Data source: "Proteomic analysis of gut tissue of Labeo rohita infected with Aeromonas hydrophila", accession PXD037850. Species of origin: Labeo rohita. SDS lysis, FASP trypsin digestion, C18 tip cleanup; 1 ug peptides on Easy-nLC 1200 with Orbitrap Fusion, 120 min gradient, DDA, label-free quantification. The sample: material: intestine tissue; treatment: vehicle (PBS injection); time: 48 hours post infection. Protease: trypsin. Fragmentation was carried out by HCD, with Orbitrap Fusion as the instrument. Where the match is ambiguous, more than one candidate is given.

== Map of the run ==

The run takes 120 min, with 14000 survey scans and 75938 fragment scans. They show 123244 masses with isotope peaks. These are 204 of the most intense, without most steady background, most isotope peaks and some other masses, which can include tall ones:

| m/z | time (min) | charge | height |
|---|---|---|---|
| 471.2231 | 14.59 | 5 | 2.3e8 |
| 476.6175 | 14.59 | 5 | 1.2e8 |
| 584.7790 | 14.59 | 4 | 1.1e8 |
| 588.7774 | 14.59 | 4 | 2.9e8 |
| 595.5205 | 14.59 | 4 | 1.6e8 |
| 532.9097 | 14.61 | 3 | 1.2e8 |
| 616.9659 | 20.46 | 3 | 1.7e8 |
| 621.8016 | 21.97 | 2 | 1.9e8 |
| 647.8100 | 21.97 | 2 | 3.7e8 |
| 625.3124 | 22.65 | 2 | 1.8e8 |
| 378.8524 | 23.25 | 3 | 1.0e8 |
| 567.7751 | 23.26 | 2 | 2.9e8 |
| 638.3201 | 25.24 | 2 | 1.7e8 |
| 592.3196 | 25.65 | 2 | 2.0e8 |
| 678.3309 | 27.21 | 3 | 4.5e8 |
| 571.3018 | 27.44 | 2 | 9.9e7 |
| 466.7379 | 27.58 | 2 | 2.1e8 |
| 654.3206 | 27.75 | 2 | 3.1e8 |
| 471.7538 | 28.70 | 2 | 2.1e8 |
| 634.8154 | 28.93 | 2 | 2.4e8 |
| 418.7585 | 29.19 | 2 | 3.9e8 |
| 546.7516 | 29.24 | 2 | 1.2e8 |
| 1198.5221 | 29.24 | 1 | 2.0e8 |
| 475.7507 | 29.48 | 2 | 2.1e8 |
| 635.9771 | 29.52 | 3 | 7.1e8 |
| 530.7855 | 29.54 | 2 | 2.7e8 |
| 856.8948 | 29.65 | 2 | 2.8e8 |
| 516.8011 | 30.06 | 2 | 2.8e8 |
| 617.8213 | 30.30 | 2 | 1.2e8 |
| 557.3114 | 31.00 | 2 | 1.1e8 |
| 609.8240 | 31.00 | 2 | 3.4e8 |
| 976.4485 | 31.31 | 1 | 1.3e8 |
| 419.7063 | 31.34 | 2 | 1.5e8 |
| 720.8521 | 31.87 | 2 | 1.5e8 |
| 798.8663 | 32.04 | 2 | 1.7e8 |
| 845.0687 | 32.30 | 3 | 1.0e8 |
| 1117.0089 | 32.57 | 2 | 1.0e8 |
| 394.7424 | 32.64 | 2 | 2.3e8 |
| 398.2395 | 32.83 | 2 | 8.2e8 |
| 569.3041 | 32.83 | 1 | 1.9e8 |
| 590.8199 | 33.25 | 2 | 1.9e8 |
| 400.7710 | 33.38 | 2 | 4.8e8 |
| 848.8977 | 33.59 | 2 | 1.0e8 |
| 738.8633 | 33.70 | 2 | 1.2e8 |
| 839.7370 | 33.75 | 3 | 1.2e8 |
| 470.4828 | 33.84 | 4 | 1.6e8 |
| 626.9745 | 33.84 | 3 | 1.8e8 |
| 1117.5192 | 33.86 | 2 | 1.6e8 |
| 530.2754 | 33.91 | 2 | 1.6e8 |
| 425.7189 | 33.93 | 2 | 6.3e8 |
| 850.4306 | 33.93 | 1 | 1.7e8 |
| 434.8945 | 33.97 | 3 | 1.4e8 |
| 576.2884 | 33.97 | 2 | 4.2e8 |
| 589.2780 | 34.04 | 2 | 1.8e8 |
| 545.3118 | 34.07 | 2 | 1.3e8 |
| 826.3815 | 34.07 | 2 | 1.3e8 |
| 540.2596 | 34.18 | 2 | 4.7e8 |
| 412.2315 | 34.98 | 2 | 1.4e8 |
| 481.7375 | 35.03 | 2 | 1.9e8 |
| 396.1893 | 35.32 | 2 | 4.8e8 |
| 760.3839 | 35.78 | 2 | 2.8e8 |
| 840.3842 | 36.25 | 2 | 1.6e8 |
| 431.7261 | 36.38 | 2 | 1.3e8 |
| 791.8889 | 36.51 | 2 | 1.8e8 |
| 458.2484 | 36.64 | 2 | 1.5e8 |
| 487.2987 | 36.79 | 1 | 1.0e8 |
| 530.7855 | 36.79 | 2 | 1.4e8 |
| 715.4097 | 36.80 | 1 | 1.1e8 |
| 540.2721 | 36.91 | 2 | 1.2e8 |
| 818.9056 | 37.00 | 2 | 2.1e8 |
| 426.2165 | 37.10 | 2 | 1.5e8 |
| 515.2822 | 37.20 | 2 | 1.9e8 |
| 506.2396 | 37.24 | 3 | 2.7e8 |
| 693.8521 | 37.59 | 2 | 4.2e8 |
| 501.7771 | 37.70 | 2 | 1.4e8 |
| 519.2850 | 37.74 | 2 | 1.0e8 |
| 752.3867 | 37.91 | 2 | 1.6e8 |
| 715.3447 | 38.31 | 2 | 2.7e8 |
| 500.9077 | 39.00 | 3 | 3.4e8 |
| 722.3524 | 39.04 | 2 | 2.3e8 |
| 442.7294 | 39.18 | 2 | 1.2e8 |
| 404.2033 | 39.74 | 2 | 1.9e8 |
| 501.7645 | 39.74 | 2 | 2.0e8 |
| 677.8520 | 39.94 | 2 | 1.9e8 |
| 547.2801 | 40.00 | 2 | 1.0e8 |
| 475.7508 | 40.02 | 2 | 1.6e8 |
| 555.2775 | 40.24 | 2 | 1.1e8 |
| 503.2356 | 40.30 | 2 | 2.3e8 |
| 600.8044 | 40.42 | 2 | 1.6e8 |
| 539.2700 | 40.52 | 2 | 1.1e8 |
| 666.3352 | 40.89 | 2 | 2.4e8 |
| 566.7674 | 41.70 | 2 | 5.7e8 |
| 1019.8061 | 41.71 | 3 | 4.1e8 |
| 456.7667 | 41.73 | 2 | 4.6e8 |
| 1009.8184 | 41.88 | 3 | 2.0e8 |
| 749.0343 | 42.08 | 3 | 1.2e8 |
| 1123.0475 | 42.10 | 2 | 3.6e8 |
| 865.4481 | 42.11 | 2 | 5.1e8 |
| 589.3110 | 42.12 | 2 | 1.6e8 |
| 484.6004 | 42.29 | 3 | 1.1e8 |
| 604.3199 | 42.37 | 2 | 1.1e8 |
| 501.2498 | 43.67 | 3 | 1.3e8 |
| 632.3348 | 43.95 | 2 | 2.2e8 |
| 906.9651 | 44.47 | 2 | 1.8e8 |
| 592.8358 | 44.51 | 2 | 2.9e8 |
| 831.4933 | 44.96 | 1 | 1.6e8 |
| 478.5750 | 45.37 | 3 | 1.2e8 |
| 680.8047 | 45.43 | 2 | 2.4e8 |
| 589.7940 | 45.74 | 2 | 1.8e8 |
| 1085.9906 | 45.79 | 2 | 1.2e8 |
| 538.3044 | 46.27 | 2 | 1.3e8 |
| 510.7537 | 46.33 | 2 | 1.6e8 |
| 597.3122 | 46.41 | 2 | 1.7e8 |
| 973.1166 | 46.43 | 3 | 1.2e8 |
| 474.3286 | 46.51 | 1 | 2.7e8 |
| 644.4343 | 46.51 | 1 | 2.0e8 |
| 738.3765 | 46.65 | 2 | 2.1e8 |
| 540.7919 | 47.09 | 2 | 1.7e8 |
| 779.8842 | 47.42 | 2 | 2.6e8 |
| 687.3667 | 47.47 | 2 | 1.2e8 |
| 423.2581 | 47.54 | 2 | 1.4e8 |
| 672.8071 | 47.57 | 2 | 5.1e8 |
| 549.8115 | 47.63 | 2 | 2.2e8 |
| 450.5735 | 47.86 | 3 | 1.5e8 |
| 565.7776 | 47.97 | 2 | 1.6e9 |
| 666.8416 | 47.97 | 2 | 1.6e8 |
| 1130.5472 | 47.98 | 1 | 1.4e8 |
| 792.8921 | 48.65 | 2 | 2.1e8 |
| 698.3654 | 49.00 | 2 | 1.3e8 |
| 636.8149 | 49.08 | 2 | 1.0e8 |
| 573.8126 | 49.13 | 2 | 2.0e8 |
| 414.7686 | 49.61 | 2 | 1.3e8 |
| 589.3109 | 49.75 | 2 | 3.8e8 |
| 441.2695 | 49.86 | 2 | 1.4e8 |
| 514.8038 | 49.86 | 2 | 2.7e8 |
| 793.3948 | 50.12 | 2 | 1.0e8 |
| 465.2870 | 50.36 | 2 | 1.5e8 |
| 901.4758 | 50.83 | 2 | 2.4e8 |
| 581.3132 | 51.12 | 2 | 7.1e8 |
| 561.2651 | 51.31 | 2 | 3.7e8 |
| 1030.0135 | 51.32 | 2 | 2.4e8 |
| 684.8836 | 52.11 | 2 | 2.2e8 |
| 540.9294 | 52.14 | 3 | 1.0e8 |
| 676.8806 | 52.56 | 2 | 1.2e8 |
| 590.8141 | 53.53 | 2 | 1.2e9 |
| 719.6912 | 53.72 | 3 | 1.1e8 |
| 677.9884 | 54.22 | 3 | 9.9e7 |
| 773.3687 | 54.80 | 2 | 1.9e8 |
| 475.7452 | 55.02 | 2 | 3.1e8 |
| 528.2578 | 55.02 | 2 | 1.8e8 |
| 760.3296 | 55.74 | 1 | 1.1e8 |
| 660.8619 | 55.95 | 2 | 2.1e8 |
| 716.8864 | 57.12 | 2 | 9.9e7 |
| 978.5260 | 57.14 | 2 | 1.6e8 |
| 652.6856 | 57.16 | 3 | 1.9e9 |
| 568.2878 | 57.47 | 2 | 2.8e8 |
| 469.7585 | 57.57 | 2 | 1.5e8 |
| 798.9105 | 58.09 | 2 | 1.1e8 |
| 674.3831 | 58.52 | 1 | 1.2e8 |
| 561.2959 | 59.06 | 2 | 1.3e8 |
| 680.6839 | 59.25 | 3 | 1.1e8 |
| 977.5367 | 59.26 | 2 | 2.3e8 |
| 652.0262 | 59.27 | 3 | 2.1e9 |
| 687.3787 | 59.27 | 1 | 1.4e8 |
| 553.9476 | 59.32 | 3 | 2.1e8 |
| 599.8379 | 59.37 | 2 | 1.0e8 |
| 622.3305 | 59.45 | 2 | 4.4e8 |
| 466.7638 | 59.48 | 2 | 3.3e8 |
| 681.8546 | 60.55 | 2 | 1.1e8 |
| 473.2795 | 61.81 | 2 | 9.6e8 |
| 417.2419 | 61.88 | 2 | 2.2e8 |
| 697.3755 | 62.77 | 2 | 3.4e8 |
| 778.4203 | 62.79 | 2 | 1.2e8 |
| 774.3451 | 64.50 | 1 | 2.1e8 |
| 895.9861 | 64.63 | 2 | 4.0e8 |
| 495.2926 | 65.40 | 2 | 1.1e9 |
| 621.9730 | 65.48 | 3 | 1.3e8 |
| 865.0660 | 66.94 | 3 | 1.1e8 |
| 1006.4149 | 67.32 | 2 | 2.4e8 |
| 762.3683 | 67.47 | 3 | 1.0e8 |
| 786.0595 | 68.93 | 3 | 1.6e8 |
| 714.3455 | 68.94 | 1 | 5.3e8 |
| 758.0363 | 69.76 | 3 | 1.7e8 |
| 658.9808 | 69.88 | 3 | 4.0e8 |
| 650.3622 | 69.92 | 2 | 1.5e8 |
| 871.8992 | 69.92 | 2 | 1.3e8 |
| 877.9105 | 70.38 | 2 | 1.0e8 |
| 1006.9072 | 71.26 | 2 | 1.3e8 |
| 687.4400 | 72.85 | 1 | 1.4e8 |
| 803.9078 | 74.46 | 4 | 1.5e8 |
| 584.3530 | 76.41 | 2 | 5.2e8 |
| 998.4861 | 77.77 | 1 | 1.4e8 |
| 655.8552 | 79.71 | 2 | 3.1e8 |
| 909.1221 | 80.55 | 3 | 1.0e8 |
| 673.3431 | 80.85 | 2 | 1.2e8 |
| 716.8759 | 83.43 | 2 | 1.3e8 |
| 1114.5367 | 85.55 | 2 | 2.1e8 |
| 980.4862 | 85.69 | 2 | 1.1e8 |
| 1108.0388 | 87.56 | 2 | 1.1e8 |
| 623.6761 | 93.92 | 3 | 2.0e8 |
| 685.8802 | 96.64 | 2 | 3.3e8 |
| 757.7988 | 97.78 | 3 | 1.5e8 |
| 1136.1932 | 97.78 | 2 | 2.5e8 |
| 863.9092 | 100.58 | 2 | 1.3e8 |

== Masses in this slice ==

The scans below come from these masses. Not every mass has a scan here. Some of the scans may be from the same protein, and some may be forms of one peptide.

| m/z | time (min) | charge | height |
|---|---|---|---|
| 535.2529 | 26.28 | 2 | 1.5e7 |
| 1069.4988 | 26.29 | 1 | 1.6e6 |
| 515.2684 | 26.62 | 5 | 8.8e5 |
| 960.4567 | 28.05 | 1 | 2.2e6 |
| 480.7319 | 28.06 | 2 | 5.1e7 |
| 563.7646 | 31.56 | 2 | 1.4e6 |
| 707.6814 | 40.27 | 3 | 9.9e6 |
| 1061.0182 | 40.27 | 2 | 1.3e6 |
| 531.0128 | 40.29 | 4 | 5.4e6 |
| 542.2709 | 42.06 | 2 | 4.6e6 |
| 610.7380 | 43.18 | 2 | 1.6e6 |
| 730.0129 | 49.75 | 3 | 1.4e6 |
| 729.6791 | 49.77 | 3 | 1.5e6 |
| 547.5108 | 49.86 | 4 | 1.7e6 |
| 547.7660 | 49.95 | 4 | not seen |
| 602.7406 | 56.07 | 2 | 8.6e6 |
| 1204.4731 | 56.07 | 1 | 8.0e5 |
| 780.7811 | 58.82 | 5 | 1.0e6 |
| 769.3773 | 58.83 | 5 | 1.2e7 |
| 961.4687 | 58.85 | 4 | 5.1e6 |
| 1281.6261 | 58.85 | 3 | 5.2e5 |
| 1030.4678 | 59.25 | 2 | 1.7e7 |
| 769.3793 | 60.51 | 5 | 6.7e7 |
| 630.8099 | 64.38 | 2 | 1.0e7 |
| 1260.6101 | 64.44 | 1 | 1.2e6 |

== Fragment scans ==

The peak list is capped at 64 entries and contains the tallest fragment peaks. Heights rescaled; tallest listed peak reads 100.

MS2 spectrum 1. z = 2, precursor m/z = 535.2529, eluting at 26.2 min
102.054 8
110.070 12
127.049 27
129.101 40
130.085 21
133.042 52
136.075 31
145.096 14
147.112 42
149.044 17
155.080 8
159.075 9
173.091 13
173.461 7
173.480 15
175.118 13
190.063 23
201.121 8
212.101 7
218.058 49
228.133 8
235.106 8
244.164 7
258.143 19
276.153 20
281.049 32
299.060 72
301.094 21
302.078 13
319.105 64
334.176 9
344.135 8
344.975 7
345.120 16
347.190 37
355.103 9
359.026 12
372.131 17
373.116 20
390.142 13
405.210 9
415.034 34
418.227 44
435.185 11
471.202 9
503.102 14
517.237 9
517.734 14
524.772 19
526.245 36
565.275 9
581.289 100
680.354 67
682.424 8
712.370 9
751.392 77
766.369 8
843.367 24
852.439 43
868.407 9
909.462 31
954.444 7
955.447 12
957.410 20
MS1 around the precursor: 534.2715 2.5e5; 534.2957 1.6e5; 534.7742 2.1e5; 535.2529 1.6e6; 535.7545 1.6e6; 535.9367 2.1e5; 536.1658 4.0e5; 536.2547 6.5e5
Potential peptides:
  C(cam)GTAVYAAEK (99%)
Protein: Cysteine and glycine-rich protein 1 (H4Q32_012539, A0ABQ8MM44)
Matched peaks: y5 at 581.289; y7 at 751.392; y6 at 680.354; b3 at 319.105; a1 at 133.042; b2 at 218.058; y4 at 418.227; y8 at 852.439; y1 at 147.112; y1-H2O at 129.101; y3 at 347.190; precursor-H2O²⁺ at 526.245; imm Y at 136.075; y9 at 909.462; a2 at 190.063; b3-H2O at 301.094; y1-NH3 at 130.085; y2 at 276.153; y2-H2O at 258.143; b4-H2O at 372.131; int. TA-CO at 145.096; int. TA at 173.091; b4 at 390.142; int. YAAE at 435.185; int. AVY at 334.176; b5-H2O at 471.202; int. GT at 159.075; int. AVYA at 405.210; int. YA at 235.106; int. TA-H2O at 155.080; imm E at 102.054

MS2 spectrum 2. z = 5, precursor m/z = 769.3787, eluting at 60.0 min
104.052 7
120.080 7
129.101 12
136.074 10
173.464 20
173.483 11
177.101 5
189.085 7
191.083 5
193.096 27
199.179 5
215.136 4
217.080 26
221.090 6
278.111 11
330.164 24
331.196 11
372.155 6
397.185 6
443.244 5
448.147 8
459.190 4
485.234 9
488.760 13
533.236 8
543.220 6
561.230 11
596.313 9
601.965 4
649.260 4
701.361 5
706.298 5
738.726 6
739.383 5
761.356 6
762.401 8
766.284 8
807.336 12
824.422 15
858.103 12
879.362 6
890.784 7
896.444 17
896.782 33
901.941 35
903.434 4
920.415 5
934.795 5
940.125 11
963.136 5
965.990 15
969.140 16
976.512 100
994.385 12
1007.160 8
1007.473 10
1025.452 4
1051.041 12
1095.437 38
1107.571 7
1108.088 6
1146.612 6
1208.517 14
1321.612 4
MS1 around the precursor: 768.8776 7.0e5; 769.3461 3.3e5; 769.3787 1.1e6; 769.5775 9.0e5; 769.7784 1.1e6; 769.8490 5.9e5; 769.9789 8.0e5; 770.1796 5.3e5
Potential peptides:
  GYGFGGGAGTLSMDTGEALGIKPAGQTSHRPTNNPNPSK (90%)
Protein: Cysteine and glycine-rich protein 1 (H4Q32_012539, A0ABQ8MM44)
Matched peaks: y17²⁺ at 901.941; y26³⁺ iso1 at 896.782; a2 at 193.096; y26³⁺ at 896.444; y28³⁺ at 969.140; y24³⁺ at 824.422; y18²⁺ at 965.990; y1-H2O at 129.101; y25³⁺ at 858.103; y20²⁺ at 1051.041; b10-H2O at 807.336; b3 at 278.111; y27³⁺ at 940.125; y3 at 331.196; imm Y at 136.074; y22³⁺ at 762.401; imm M at 104.052; imm F at 120.080; y21²⁺ at 1107.571; y21³⁺ at 738.726; b2 at 221.090; b9-H2O at 706.298; b11-H2O at 920.415; b12 at 1025.452; b8-H2O at 649.260

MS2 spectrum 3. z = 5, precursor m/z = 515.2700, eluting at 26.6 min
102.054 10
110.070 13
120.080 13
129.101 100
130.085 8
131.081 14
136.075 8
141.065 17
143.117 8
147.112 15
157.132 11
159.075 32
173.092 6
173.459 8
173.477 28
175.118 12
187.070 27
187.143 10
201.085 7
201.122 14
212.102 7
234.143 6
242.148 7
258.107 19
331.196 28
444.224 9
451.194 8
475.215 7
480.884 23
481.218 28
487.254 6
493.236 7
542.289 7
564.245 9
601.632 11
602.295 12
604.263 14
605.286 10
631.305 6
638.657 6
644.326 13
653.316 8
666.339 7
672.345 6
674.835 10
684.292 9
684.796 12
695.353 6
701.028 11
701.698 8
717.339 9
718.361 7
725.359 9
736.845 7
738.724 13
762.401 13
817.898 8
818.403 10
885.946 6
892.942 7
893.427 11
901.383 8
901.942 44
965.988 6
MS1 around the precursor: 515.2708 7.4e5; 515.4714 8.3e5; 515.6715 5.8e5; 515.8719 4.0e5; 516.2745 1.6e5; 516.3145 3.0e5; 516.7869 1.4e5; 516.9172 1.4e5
Relative to scan 2, this peptide measures about 1270.54 Da lighter. Shared peaks include scan 2's y3, y17²⁺, y18²⁺, y21³⁺ and y22³⁺.
Potential peptides:
  TGEALGIKPAGQTSHRPTNNPNPSK (99%)
Protein: Cysteine and glycine-rich protein 1 (H4Q32_012539, A0ABQ8MM44)
Matched peaks: y1-H2O at 129.101; y17²⁺ at 901.942; b2 at 159.075; y3 at 331.196; int. GEA at 258.107; b2-H2O at 141.065; y1 at 147.112; a2 at 131.081; y18³⁺ at 644.326; y21³⁺ at 738.724; imm H at 110.070; y22³⁺ at 762.401; y17³⁺ at 601.632; y17-NH3²⁺ at 893.427; y20³⁺ at 701.028; imm E at 102.054; y15²⁺ iso1 at 818.403; y12²⁺ at 674.835; y13²⁺ at 725.359; y15²⁺ at 817.898; y1-NH3 at 130.085; y5 at 542.289; y17-H2O²⁺ at 892.942; int. ALG at 242.148; y2 at 234.143; y18²⁺ at 965.988

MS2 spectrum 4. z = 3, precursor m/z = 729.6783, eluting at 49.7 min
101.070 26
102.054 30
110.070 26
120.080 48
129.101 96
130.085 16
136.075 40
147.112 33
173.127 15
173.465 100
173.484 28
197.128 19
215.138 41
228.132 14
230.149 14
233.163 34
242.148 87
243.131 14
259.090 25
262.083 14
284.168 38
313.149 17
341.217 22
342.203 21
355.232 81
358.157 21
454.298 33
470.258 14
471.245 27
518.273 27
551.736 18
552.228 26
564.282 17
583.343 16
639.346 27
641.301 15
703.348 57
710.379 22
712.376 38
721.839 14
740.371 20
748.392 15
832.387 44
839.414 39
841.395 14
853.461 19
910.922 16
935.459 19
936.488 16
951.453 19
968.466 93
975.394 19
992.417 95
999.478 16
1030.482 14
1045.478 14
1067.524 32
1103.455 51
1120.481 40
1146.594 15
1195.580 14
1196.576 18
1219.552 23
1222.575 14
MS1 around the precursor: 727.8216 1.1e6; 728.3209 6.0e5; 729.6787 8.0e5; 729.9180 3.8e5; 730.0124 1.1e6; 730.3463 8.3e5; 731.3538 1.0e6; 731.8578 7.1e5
Potential peptides:
  KTVYFAEEVQC(cam)EGQSFHK (99%)
Protein: Cysteine and glycine-rich protein 1 (H4Q32_012539, A0ABQ8MM44)
Matched peaks: y1-H2O at 129.101; y8 at 992.417; b8 at 968.466; y6 at 703.348; y9-NH3 at 1103.455; imm F at 120.080; y7 at 832.387; imm Y at 136.075; y9 at 1120.481; b7 at 839.414; y2 at 284.168; y1 at 147.112; b9 at 1067.524; imm E at 102.054; y4 at 518.273; b5 at 639.346; imm Q at 101.070; y9-NH3²⁺ at 552.228; imm H at 110.070; int. EE at 259.090; y10 at 1219.552; b6 at 710.379; int. EEV at 358.157; y8-NH3 at 975.394; b8-NH3 at 951.453; b10 iso1 at 1196.576; y9-H2O²⁺ at 551.736; y1-NH3 at 130.085; b10 at 1195.580; int. VQ at 228.132; b2 at 230.149

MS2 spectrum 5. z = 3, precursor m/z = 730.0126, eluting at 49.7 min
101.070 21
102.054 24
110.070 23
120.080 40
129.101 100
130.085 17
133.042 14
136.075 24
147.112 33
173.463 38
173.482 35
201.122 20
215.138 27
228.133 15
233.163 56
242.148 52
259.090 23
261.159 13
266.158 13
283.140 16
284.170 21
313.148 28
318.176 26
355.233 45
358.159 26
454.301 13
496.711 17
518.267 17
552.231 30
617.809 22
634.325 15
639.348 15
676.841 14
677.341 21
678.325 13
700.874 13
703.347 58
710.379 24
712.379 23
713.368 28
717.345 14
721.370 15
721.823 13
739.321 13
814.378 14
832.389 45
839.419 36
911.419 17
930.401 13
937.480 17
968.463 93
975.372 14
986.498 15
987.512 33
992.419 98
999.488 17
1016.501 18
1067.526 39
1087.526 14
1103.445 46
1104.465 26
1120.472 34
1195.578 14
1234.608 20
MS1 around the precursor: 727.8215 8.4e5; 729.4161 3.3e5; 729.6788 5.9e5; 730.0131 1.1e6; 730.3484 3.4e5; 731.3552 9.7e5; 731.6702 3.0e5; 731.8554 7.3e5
Potential peptides:
  KTVYFAEEVQC(cam)EGQSFHK at M+1 (99%)
Protein: Cysteine and glycine-rich protein 1 (H4Q32_012539, A0ABQ8MM44)
Matched peaks: y1-H2O at 129.101; y8 at 992.419; b8 at 968.463; y6 at 703.347; y9-NH3 at 1103.445; y7 at 832.389; imm F at 120.080; b9 at 1067.526; b7 at 839.419; y9 at 1120.472; y1 at 147.112; y9-NH3²⁺ at 552.231; int. EEV at 358.159; imm Y at 136.075; b6 at 710.379; imm E at 102.054; int. EE at 259.090; imm H at 110.070; y2 at 284.170; imm Q at 101.070; int. TV at 201.122; y4 at 518.267; y1-NH3 at 130.085; y8²⁺ at 496.711; b5 at 639.348; int. VQ at 228.133; y7-H2O at 814.378; b10 at 1195.578; imm C(cam) at 133.042; y2-H2O at 266.158; y12²⁺ at 739.321

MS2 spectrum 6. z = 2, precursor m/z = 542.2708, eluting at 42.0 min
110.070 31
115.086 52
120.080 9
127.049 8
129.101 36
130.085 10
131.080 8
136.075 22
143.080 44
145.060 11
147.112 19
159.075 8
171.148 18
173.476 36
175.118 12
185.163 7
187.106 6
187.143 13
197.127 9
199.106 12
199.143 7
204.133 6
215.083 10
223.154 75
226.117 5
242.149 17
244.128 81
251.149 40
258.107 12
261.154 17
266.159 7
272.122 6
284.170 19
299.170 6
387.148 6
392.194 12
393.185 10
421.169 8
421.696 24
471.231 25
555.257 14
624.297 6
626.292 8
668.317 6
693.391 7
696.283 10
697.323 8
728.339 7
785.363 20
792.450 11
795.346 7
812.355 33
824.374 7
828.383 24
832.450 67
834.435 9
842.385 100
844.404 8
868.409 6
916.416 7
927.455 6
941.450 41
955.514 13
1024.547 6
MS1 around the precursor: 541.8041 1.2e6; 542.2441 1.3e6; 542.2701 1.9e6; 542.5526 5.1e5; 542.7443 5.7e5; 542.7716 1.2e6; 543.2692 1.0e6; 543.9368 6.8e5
Potential peptides:
  (carb)-VVGGGNSWHK (85%)
Protein: Cysteine and glycine-rich protein 1 (H4Q32_012539, A0ABQ8MM44)
Matched peaks: y8 at 842.385; a1 at 115.086; b1 at 143.080; y9 at 941.450; y1-H2O at 129.101; imm H at 110.070; y9²⁺ at 471.231; y8²⁺ at 421.696; y7 at 785.363; y1 at 147.112; y2 at 284.170; b2 at 242.149; y1-NH3 at 130.085; y7²⁺ at 393.185; y6 at 728.339; y2-H2O at 266.159; y8-H2O at 824.374; b3 at 299.170

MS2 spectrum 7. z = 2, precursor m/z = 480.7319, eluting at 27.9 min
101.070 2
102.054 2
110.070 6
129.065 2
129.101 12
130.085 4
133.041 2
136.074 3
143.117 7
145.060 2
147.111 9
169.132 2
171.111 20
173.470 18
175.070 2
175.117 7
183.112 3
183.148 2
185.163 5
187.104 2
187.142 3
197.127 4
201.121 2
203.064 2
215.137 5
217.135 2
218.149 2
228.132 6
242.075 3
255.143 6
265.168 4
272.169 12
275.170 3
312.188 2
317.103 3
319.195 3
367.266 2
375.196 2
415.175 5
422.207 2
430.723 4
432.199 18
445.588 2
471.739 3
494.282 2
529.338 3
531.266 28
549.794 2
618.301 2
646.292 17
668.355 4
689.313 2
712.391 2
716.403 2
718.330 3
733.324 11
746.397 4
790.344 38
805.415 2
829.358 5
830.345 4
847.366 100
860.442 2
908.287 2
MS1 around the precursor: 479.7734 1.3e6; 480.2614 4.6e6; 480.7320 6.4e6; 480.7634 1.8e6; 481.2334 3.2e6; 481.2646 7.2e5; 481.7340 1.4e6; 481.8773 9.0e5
Potential peptides:
  LGGSDVC(cam)PR (99%)
Protein: Cysteine and glycine-rich protein 1 (H4Q32_012539, A0ABQ8MM44)
Matched peaks: y8 at 847.366; y7 at 790.344; y4 at 531.266; b2 at 171.111; y3 at 432.199; y5 at 646.292; y2 at 272.169; y6 at 733.324; a2 at 143.117; y1 at 175.117; y2-NH3 at 255.143; b3 at 228.132; y8-H2O at 829.358; y3-NH3 at 415.175; y8-NH3 at 830.345; int. GS at 145.060; int. SD-CO at 175.070; imm C(cam) at 133.041; int. SD at 203.064

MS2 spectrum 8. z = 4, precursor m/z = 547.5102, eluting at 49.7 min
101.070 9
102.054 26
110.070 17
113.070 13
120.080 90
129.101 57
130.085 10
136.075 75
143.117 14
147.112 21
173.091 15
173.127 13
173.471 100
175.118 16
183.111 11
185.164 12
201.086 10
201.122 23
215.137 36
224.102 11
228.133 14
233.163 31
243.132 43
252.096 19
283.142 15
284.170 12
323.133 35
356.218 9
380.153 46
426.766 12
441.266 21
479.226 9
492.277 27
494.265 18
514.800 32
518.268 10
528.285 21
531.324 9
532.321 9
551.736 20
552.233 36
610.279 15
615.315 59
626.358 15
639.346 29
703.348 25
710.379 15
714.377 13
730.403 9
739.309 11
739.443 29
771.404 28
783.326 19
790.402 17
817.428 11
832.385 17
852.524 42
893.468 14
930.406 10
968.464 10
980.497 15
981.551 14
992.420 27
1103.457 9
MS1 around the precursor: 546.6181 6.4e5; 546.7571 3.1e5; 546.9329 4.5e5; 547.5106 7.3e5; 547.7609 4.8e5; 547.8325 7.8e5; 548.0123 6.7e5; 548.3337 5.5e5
The same neutral mass as scan 4, in a different charge state and at about the same time. Shared peaks include scan 4's b6, b8, y1, y2, y4, y6, y7 and y8.
Potential peptides:
  KTVYFAEEVQC(cam)EGQSFHK (99%)
Protein: Cysteine and glycine-rich protein 1 (H4Q32_012539, A0ABQ8MM44)
Matched peaks: imm F at 120.080; imm Y at 136.075; y1-H2O at 129.101; y9-NH3²⁺ at 552.233; b5 at 639.346; b4 at 492.277; y8 at 992.420; imm E at 102.054; y6 at 703.348; y1 at 147.112; y9-H2O²⁺ at 551.736; y7 at 832.385; imm H at 110.070; b6 at 710.379; y10²⁺ at 610.279; y2 at 284.170; y12²⁺ at 739.309; y4 at 518.268; b8 at 968.464; y1-NH3 at 130.085; y9-NH3 at 1103.457; imm Q at 101.070

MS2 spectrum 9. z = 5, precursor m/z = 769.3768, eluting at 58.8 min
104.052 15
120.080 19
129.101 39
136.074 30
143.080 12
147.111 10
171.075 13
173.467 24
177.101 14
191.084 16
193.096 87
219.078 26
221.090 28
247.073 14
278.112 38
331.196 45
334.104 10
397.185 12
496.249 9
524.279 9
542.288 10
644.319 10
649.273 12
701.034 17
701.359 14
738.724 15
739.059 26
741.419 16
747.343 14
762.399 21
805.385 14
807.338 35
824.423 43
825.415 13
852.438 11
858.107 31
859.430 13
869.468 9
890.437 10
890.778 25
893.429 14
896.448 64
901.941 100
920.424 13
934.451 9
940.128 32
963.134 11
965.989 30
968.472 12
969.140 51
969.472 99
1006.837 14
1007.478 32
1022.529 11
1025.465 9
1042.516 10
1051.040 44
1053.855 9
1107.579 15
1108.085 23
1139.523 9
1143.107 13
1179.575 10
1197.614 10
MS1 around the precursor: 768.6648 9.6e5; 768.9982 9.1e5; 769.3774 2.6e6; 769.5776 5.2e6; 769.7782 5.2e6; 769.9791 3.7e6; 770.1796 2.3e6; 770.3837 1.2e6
The same precursor as scan 2. The peaks in common include that scan's y21²⁺, y21³⁺, y22³⁺, y24³⁺, y25³⁺, y26³⁺, y27³⁺ and y28³⁺.
Potential peptides:
  GYGFGGGAGTLSMDTGEALGIKPAGQTSHRPTNNPNPSK (90%)
Protein: Cysteine and glycine-rich protein 1 (H4Q32_012539, A0ABQ8MM44)
Matched peaks: y17²⁺ at 901.941; y28³⁺ iso1 at 969.472; a2 at 193.096; y26³⁺ at 896.448; y28³⁺ at 969.140; y3 at 331.196; y20²⁺ at 1051.040; y24³⁺ at 824.423; y1-H2O at 129.101; b3 at 278.112; b10-H2O at 807.338; y27³⁺ at 940.128; y25³⁺ at 858.107; imm Y at 136.074; y18²⁺ at 965.989; b2 at 221.090; int. SM at 219.078; y21³⁺ iso1 at 739.059; y21²⁺ iso1 at 1108.085; y22³⁺ at 762.399; imm F at 120.080; y20³⁺ at 701.034; int. SM-CO at 191.084; y21²⁺ at 1107.579; imm M at 104.052; y21³⁺ at 738.724; int. MD at 247.073; y29³⁺ at 1006.837; y17-NH3²⁺ at 893.429; y22²⁺ at 1143.107; b11-H2O at 920.424; b8-H2O at 649.273; y9 at 968.472; y19²⁺ at 1022.529; y5 at 542.288; y1 at 147.111; int. SMD at 334.104; b12 at 1025.465; y5-H2O at 524.279

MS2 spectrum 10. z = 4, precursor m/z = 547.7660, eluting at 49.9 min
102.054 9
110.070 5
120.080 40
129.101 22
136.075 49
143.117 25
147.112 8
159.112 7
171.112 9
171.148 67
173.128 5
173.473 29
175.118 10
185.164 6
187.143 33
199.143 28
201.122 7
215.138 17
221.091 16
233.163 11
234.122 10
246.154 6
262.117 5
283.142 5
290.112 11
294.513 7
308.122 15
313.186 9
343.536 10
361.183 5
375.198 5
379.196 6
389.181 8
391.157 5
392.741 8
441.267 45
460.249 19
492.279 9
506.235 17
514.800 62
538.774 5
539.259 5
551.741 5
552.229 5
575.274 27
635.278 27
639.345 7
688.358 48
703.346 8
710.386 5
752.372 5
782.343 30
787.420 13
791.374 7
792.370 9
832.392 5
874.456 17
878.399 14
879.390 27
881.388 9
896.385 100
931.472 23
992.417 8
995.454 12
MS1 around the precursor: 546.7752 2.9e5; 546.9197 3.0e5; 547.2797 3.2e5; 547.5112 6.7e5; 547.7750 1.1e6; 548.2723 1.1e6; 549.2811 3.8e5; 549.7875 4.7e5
Potential peptides:
  KTVYFAEEVQC(cam)EGQSFHK at M+1 (60%)
Protein: Cysteine and glycine-rich protein 1 (H4Q32_012539, A0ABQ8MM44), if the peptide is right
Matched peaks: imm Y at 136.075; imm F at 120.080; y1-H2O at 129.101; b4 at 492.279; imm E at 102.054; y6 at 703.346; y1 at 147.112; y8 at 992.417; b5 at 639.345; y9-NH3²⁺ at 552.229; imm H at 110.070; y7 at 832.392; y9-H2O²⁺ at 551.741; b6 at 710.386

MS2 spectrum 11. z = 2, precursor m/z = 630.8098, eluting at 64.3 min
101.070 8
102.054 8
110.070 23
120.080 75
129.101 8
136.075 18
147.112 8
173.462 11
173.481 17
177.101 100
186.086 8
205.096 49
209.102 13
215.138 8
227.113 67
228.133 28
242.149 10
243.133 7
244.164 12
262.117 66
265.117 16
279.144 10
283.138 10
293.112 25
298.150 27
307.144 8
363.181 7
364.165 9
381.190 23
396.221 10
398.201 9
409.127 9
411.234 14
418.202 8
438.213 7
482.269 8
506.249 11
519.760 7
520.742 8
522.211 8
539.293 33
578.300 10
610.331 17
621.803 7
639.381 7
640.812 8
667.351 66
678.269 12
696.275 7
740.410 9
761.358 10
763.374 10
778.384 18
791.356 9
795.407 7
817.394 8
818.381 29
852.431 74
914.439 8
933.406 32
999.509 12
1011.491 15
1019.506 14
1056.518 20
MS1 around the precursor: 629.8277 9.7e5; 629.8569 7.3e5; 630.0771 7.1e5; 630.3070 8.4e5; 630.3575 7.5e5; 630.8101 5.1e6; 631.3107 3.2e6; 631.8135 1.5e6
Potential peptides:
  GFGFGQGAGALAHA (99%)
Protein: Cysteine and glycine-rich protein 1 (H4Q32_012539, A0ABQ8MM44)
Matched peaks: a2 at 177.101; imm F at 120.080; y10 at 852.431; y2 at 227.113; y8 at 667.351; b3 at 262.117; b2 at 205.096; y6 at 539.293; y3 at 298.150; imm H at 110.070; y12 at 1056.518; y9-NH3 at 778.384; y7 at 610.331; y4 at 411.234; y2-H2O at 209.102; y11 at 999.509; int. GAL at 242.149; y9²⁺ at 398.201; int. GQ at 186.086; imm Q at 101.070; y5 at 482.269; y10-NH3²⁺ at 418.202; precursor-H2O²⁺ at 621.803; y9 at 795.407

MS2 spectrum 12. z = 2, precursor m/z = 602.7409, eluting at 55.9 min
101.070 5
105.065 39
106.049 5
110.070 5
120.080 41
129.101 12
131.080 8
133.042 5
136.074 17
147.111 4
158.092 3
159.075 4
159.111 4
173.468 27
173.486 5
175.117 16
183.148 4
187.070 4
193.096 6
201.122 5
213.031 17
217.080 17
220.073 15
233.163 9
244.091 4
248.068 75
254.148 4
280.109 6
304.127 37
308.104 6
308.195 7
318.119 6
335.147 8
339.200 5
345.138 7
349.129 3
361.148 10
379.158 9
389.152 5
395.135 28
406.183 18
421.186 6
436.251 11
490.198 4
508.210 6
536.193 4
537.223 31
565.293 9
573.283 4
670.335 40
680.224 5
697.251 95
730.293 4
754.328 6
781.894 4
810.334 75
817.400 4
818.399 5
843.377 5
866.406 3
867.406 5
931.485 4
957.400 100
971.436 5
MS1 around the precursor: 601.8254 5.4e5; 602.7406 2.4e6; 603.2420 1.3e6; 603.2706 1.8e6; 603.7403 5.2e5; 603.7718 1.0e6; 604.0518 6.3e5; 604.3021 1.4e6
Potential peptides:
  SC(cam)FLC(cam)MAC(cam)R (99%)
Protein: Cysteine and glycine-rich protein 1 (H4Q32_012539, A0ABQ8MM44)
Matched peaks: y7 at 957.400; y5 at 697.251; y6 at 810.334; b2 at 248.068; imm F at 120.080; y4 at 537.223; b3 at 395.135; y3 at 406.183; y1 at 175.117; a2 at 220.073; y2 at 335.147; int. C(cam)FL at 421.186; int. C(cam)F-CO at 280.109; y2-NH3 at 318.119; int. C(cam)F at 308.104; y5-NH3 at 680.224; imm C(cam) at 133.042; y3-NH3 at 389.152; y1-NH3 at 158.092; y5²⁺ at 349.129

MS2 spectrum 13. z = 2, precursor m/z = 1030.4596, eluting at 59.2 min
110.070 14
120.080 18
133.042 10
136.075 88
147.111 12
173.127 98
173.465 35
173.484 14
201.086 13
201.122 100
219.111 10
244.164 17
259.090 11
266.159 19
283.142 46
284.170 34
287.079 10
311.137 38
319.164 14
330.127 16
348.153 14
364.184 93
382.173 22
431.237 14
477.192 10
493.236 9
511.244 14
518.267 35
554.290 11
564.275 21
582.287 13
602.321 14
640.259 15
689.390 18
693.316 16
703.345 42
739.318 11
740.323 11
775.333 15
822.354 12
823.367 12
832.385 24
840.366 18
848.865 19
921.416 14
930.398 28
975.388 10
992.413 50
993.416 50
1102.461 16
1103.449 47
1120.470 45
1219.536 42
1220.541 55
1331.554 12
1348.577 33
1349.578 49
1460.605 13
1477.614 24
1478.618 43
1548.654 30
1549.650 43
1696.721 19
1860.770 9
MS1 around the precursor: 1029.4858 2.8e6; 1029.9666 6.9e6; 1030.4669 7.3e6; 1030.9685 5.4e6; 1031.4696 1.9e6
Potential peptides: not identified

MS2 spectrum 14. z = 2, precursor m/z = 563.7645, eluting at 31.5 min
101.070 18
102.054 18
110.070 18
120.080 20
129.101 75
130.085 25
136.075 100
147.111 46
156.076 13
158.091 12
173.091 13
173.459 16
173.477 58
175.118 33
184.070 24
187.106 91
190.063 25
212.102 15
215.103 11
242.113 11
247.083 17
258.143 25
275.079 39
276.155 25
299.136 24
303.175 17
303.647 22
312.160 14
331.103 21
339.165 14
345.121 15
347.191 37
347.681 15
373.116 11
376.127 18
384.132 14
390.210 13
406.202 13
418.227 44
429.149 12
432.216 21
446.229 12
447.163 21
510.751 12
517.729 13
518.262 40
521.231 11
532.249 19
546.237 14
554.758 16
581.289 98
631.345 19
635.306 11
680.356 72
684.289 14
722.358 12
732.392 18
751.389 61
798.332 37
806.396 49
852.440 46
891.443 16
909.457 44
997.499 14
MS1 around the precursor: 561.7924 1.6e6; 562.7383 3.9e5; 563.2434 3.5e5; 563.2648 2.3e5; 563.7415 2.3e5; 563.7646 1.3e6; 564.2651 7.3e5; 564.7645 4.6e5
Relative to scan 1, the neutral mass is about 57.02 Da heavier. Recurring here: that scan's y2, y3, y4, y5, y6, y7, y8 and y9. Moved by the same mass: scan 1's b2 to 275.079, b3 to 376.127, b4 to 447.163.
Potential peptides:
  (cam)-C(cam)GTAVYAAEK (90%)
Protein: Cysteine and glycine-rich protein 1 (H4Q32_012539, A0ABQ8MM44)
Matched peaks: imm Y at 136.075; y5 at 581.289; y1-H2O at 129.101; y6 at 680.356; y7 at 751.389; y1 at 147.111; y8 at 852.440; y4 at 418.227; y9 at 909.457; b2 at 275.079; y3 at 347.191; y2 at 276.155; a1 at 190.063; y1-NH3 at 130.085; y2-H2O at 258.143; b4 at 447.163; imm E at 102.054; b3 at 376.127; a2 at 247.083; precursor-H2O²⁺ at 554.758; y9-H2O at 891.443; b5 at 546.237; int. TA at 173.091; y9-H2O²⁺ at 446.229; b4-H2O at 429.149

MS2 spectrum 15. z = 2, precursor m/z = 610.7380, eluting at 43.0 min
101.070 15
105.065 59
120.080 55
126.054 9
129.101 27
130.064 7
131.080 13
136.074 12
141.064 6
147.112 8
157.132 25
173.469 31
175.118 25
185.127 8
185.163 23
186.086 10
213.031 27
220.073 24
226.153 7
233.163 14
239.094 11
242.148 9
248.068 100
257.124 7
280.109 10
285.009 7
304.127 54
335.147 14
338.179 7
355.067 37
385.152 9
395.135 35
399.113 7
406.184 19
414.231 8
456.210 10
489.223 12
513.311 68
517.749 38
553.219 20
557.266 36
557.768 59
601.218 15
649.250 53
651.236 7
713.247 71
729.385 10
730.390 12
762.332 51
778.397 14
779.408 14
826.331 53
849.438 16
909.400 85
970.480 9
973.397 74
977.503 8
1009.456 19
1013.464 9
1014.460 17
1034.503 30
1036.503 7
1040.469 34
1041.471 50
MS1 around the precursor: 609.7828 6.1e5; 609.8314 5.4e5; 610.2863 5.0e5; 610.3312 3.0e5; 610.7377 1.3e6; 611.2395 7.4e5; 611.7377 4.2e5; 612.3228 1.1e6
Relative to scan 12, this peptide measures about 15.99 Da heavier. Recurring here: that scan's b2, b3, y1, y2 and y3. Shifted by that mass: that scan's y4 to 553.219, y5 to 713.247, y6 to 826.331, y7 to 973.397.
Potential peptides:
  SC(cam)FLC(cam)M(ox)AC(cam)R (99%)
Protein: Cysteine and glycine-rich protein 1 (H4Q32_012539, A0ABQ8MM44)
Matched peaks: b2 at 248.068; y7-CH4SO at 909.400; y7 at 973.397; y5 at 713.247; imm F at 120.080; y6 at 826.331; y5-CH4SO at 649.250; y6-CH4SO at 762.332; b3 at 395.135; y1 at 175.118; a2 at 220.073; y4 at 553.219; y3 at 406.184; y2 at 335.147; y4-CH4SO at 489.223

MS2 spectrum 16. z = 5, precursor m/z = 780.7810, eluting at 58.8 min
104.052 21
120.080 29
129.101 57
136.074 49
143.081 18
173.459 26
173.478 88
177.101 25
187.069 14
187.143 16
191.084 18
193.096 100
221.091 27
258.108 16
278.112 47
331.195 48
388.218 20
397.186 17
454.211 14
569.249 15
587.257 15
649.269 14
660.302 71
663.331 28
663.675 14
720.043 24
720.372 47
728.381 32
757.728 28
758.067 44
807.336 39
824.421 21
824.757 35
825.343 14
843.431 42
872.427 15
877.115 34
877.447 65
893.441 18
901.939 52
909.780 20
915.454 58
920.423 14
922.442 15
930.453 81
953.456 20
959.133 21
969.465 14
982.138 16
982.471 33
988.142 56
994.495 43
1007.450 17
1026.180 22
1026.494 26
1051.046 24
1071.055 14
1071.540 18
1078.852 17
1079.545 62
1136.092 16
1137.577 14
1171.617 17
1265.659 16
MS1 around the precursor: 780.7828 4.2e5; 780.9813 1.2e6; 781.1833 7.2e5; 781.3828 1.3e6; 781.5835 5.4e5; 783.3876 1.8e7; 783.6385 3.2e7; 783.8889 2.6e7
Potential peptides:
  GYGFGGGAGTLSMDTGEALGIKPAGQTSH(cam)RPTNNPNPSK (30%)
Protein: Cysteine and glycine-rich protein 1 (H4Q32_012539, A0ABQ8MM44), if the peptide is right
Matched peaks: a2 at 193.096; y17²⁺ at 930.453; y25³⁺ iso1 at 877.447; y20²⁺ at 1079.545; y26³⁺ at 915.454; y1-H2O at 129.101; y28³⁺ at 988.142; imm Y at 136.074; y3 at 331.195; b3 at 278.112; y20³⁺ iso1 at 720.372; y21³⁺ iso1 at 758.067; y18²⁺ at 994.495; y24³⁺ at 843.431; b10-H2O at 807.336; y23³⁺ iso1 at 824.757; y25³⁺ at 877.115; imm F at 120.080; y18³⁺ at 663.331; y21³⁺ at 757.728; b2 at 221.091; y20³⁺ at 720.043; y19²⁺ at 1051.046; y23³⁺ at 824.421; y27³⁺ at 959.133; imm M at 104.052; b12-H2O at 1007.450; y22²⁺ at 1171.617; int. GEA at 258.108; y21²⁺ at 1136.092; y20-NH3²⁺ at 1071.055; b10 at 825.343; b11-H2O at 920.423; b8-H2O at 649.269; int. GE at 187.069

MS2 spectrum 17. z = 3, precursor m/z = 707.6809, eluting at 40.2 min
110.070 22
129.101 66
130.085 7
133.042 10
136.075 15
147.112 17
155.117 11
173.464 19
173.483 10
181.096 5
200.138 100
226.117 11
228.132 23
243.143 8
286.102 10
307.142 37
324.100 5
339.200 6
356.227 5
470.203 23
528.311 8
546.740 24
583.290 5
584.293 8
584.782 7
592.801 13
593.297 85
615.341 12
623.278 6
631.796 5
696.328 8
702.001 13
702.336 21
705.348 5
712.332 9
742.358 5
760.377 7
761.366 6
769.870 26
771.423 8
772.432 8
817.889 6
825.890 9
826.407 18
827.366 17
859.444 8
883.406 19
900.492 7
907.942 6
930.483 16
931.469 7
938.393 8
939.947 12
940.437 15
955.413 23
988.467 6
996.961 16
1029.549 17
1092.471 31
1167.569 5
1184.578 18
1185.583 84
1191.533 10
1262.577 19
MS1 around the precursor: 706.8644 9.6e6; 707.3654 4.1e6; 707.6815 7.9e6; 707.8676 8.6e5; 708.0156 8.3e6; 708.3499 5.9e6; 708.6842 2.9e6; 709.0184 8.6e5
Potential peptides:
  KNLDSTTVAVHQDEIYC(cam)K (90%)
  KNLDSTTVAVHENEIYC(cam)K (5%)
Different peptides fit this precursor.
Protein: Cysteine and glycine-rich protein 1 (H4Q32_012539, A0ABQ8MM44)
Matched peaks (best match): int. NL-CO at 200.138; y1-H2O at 129.101; y2 at 307.142; y8 at 1092.471; b14²⁺ at 769.870; y8²⁺ at 546.740; y7 at 955.413; y3 at 470.203; int. NL at 228.132; imm H at 110.070; precursor-NH3³⁺ iso1 at 702.336; y10 at 1262.577; y15²⁺ at 883.406; b15²⁺ at 826.407; y1 at 147.112; b10 at 1029.549; y6 at 827.366; y17²⁺ at 996.961; b9 at 930.483; imm Y at 136.075; precursor-NH3³⁺ at 702.001; y16²⁺ at 939.947; b2-NH3 at 226.117; y9 at 1191.533; imm C(cam) at 133.042; y5 at 712.332; y14²⁺ at 825.890; b2 at 243.143; y7-NH3 at 938.393; b8 at 859.444; y1-NH3 at 130.085; b7 at 760.377; b16²⁺ at 907.942; b15-NH3²⁺ at 817.889; y10-NH3²⁺ at 623.278; b14-NH3²⁺ at 761.366; b3-NH3 at 339.200; b3 at 356.227; y10²⁺ at 631.796; y4 at 583.290; b13²⁺ at 705.348; int. YC(cam) at 324.100; b7-H2O at 742.358

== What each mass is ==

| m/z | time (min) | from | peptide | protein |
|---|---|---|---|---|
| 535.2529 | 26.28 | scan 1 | C(cam)GTAVYAAEK | Cysteine and glycine-rich protein 1 (A0ABQ8MM44) |
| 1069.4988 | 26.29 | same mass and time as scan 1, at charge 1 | C(cam)GTAVYAAEK | Cysteine and glycine-rich protein 1 (A0ABQ8MM44) |
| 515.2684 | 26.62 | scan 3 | TGEALGIKPAGQTSHRPTNNPNPSK | Cysteine and glycine-rich protein 1 (A0ABQ8MM44) |
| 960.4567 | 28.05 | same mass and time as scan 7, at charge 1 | LGGSDVC(cam)PR | Cysteine and glycine-rich protein 1 (A0ABQ8MM44) |
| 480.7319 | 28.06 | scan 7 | LGGSDVC(cam)PR | Cysteine and glycine-rich protein 1 (A0ABQ8MM44) |
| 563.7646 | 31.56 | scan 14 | (cam)-C(cam)GTAVYAAEK | Cysteine and glycine-rich protein 1 (A0ABQ8MM44) |
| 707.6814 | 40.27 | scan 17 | KNLDSTTVAVHQDEIYC(cam)K | Cysteine and glycine-rich protein 1 (A0ABQ8MM44) |
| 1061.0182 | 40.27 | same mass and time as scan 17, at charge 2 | KNLDSTTVAVHQDEIYC(cam)K | Cysteine and glycine-rich protein 1 (A0ABQ8MM44) |
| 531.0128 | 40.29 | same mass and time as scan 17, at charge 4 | KNLDSTTVAVHQDEIYC(cam)K | Cysteine and glycine-rich protein 1 (A0ABQ8MM44) |
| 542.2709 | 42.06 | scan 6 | (carb)-VVGGGNSWHK | Cysteine and glycine-rich protein 1 (A0ABQ8MM44) |
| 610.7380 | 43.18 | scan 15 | SC(cam)FLC(cam)M(ox)AC(cam)R | Cysteine and glycine-rich protein 1 (A0ABQ8MM44) |
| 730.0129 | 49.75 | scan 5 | KTVYFAEEVQC(cam)EGQSFHK at M+1 | Cysteine and glycine-rich protein 1 (A0ABQ8MM44) |
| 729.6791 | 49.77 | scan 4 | KTVYFAEEVQC(cam)EGQSFHK | Cysteine and glycine-rich protein 1 (A0ABQ8MM44) |
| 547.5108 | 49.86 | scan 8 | KTVYFAEEVQC(cam)EGQSFHK | Cysteine and glycine-rich protein 1 (A0ABQ8MM44) |
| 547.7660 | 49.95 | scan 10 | KTVYFAEEVQC(cam)EGQSFHK at M+1 (uncertain) | Cysteine and glycine-rich protein 1 (A0ABQ8MM44), if the peptide is right |
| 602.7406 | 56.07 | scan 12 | SC(cam)FLC(cam)MAC(cam)R | Cysteine and glycine-rich protein 1 (A0ABQ8MM44) |
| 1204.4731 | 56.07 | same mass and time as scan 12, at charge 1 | SC(cam)FLC(cam)MAC(cam)R | Cysteine and glycine-rich protein 1 (A0ABQ8MM44) |
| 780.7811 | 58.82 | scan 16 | GYGFGGGAGTLSMDTGEALGIKPAGQTSH(cam)RPTNNPNPSK (only a guess) | Cysteine and glycine-rich protein 1 (A0ABQ8MM44), if the peptide is right |
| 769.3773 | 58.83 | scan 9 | GYGFGGGAGTLSMDTGEALGIKPAGQTSHRPTNNPNPSK | Cysteine and glycine-rich protein 1 (A0ABQ8MM44) |
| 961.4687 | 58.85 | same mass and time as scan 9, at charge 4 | GYGFGGGAGTLSMDTGEALGIKPAGQTSHRPTNNPNPSK | Cysteine and glycine-rich protein 1 (A0ABQ8MM44) |
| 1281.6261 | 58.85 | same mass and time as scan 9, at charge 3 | GYGFGGGAGTLSMDTGEALGIKPAGQTSHRPTNNPNPSK | Cysteine and glycine-rich protein 1 (A0ABQ8MM44) |
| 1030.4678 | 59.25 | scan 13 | unassigned | - |
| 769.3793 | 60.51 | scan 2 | GYGFGGGAGTLSMDTGEALGIKPAGQTSHRPTNNPNPSK | Cysteine and glycine-rich protein 1 (A0ABQ8MM44) |
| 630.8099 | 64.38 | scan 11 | GFGFGQGAGALAHA | Cysteine and glycine-rich protein 1 (A0ABQ8MM44) |
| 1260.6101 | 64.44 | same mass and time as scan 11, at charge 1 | GFGFGQGAGALAHA | Cysteine and glycine-rich protein 1 (A0ABQ8MM44) |

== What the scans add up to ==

- Scans 1, 2, 3, 4, 5, 6, 7, 8, 9, 11, 12, 14, 15 and 17: 9 peptides of Cysteine and glycine-rich protein 1 (H4Q32_012539, A0ABQ8MM44). These scans cover residues 23-67, 78-116, 121-149 and 193-206 of its 207 residues. Scans 10 and 16 may belong here too.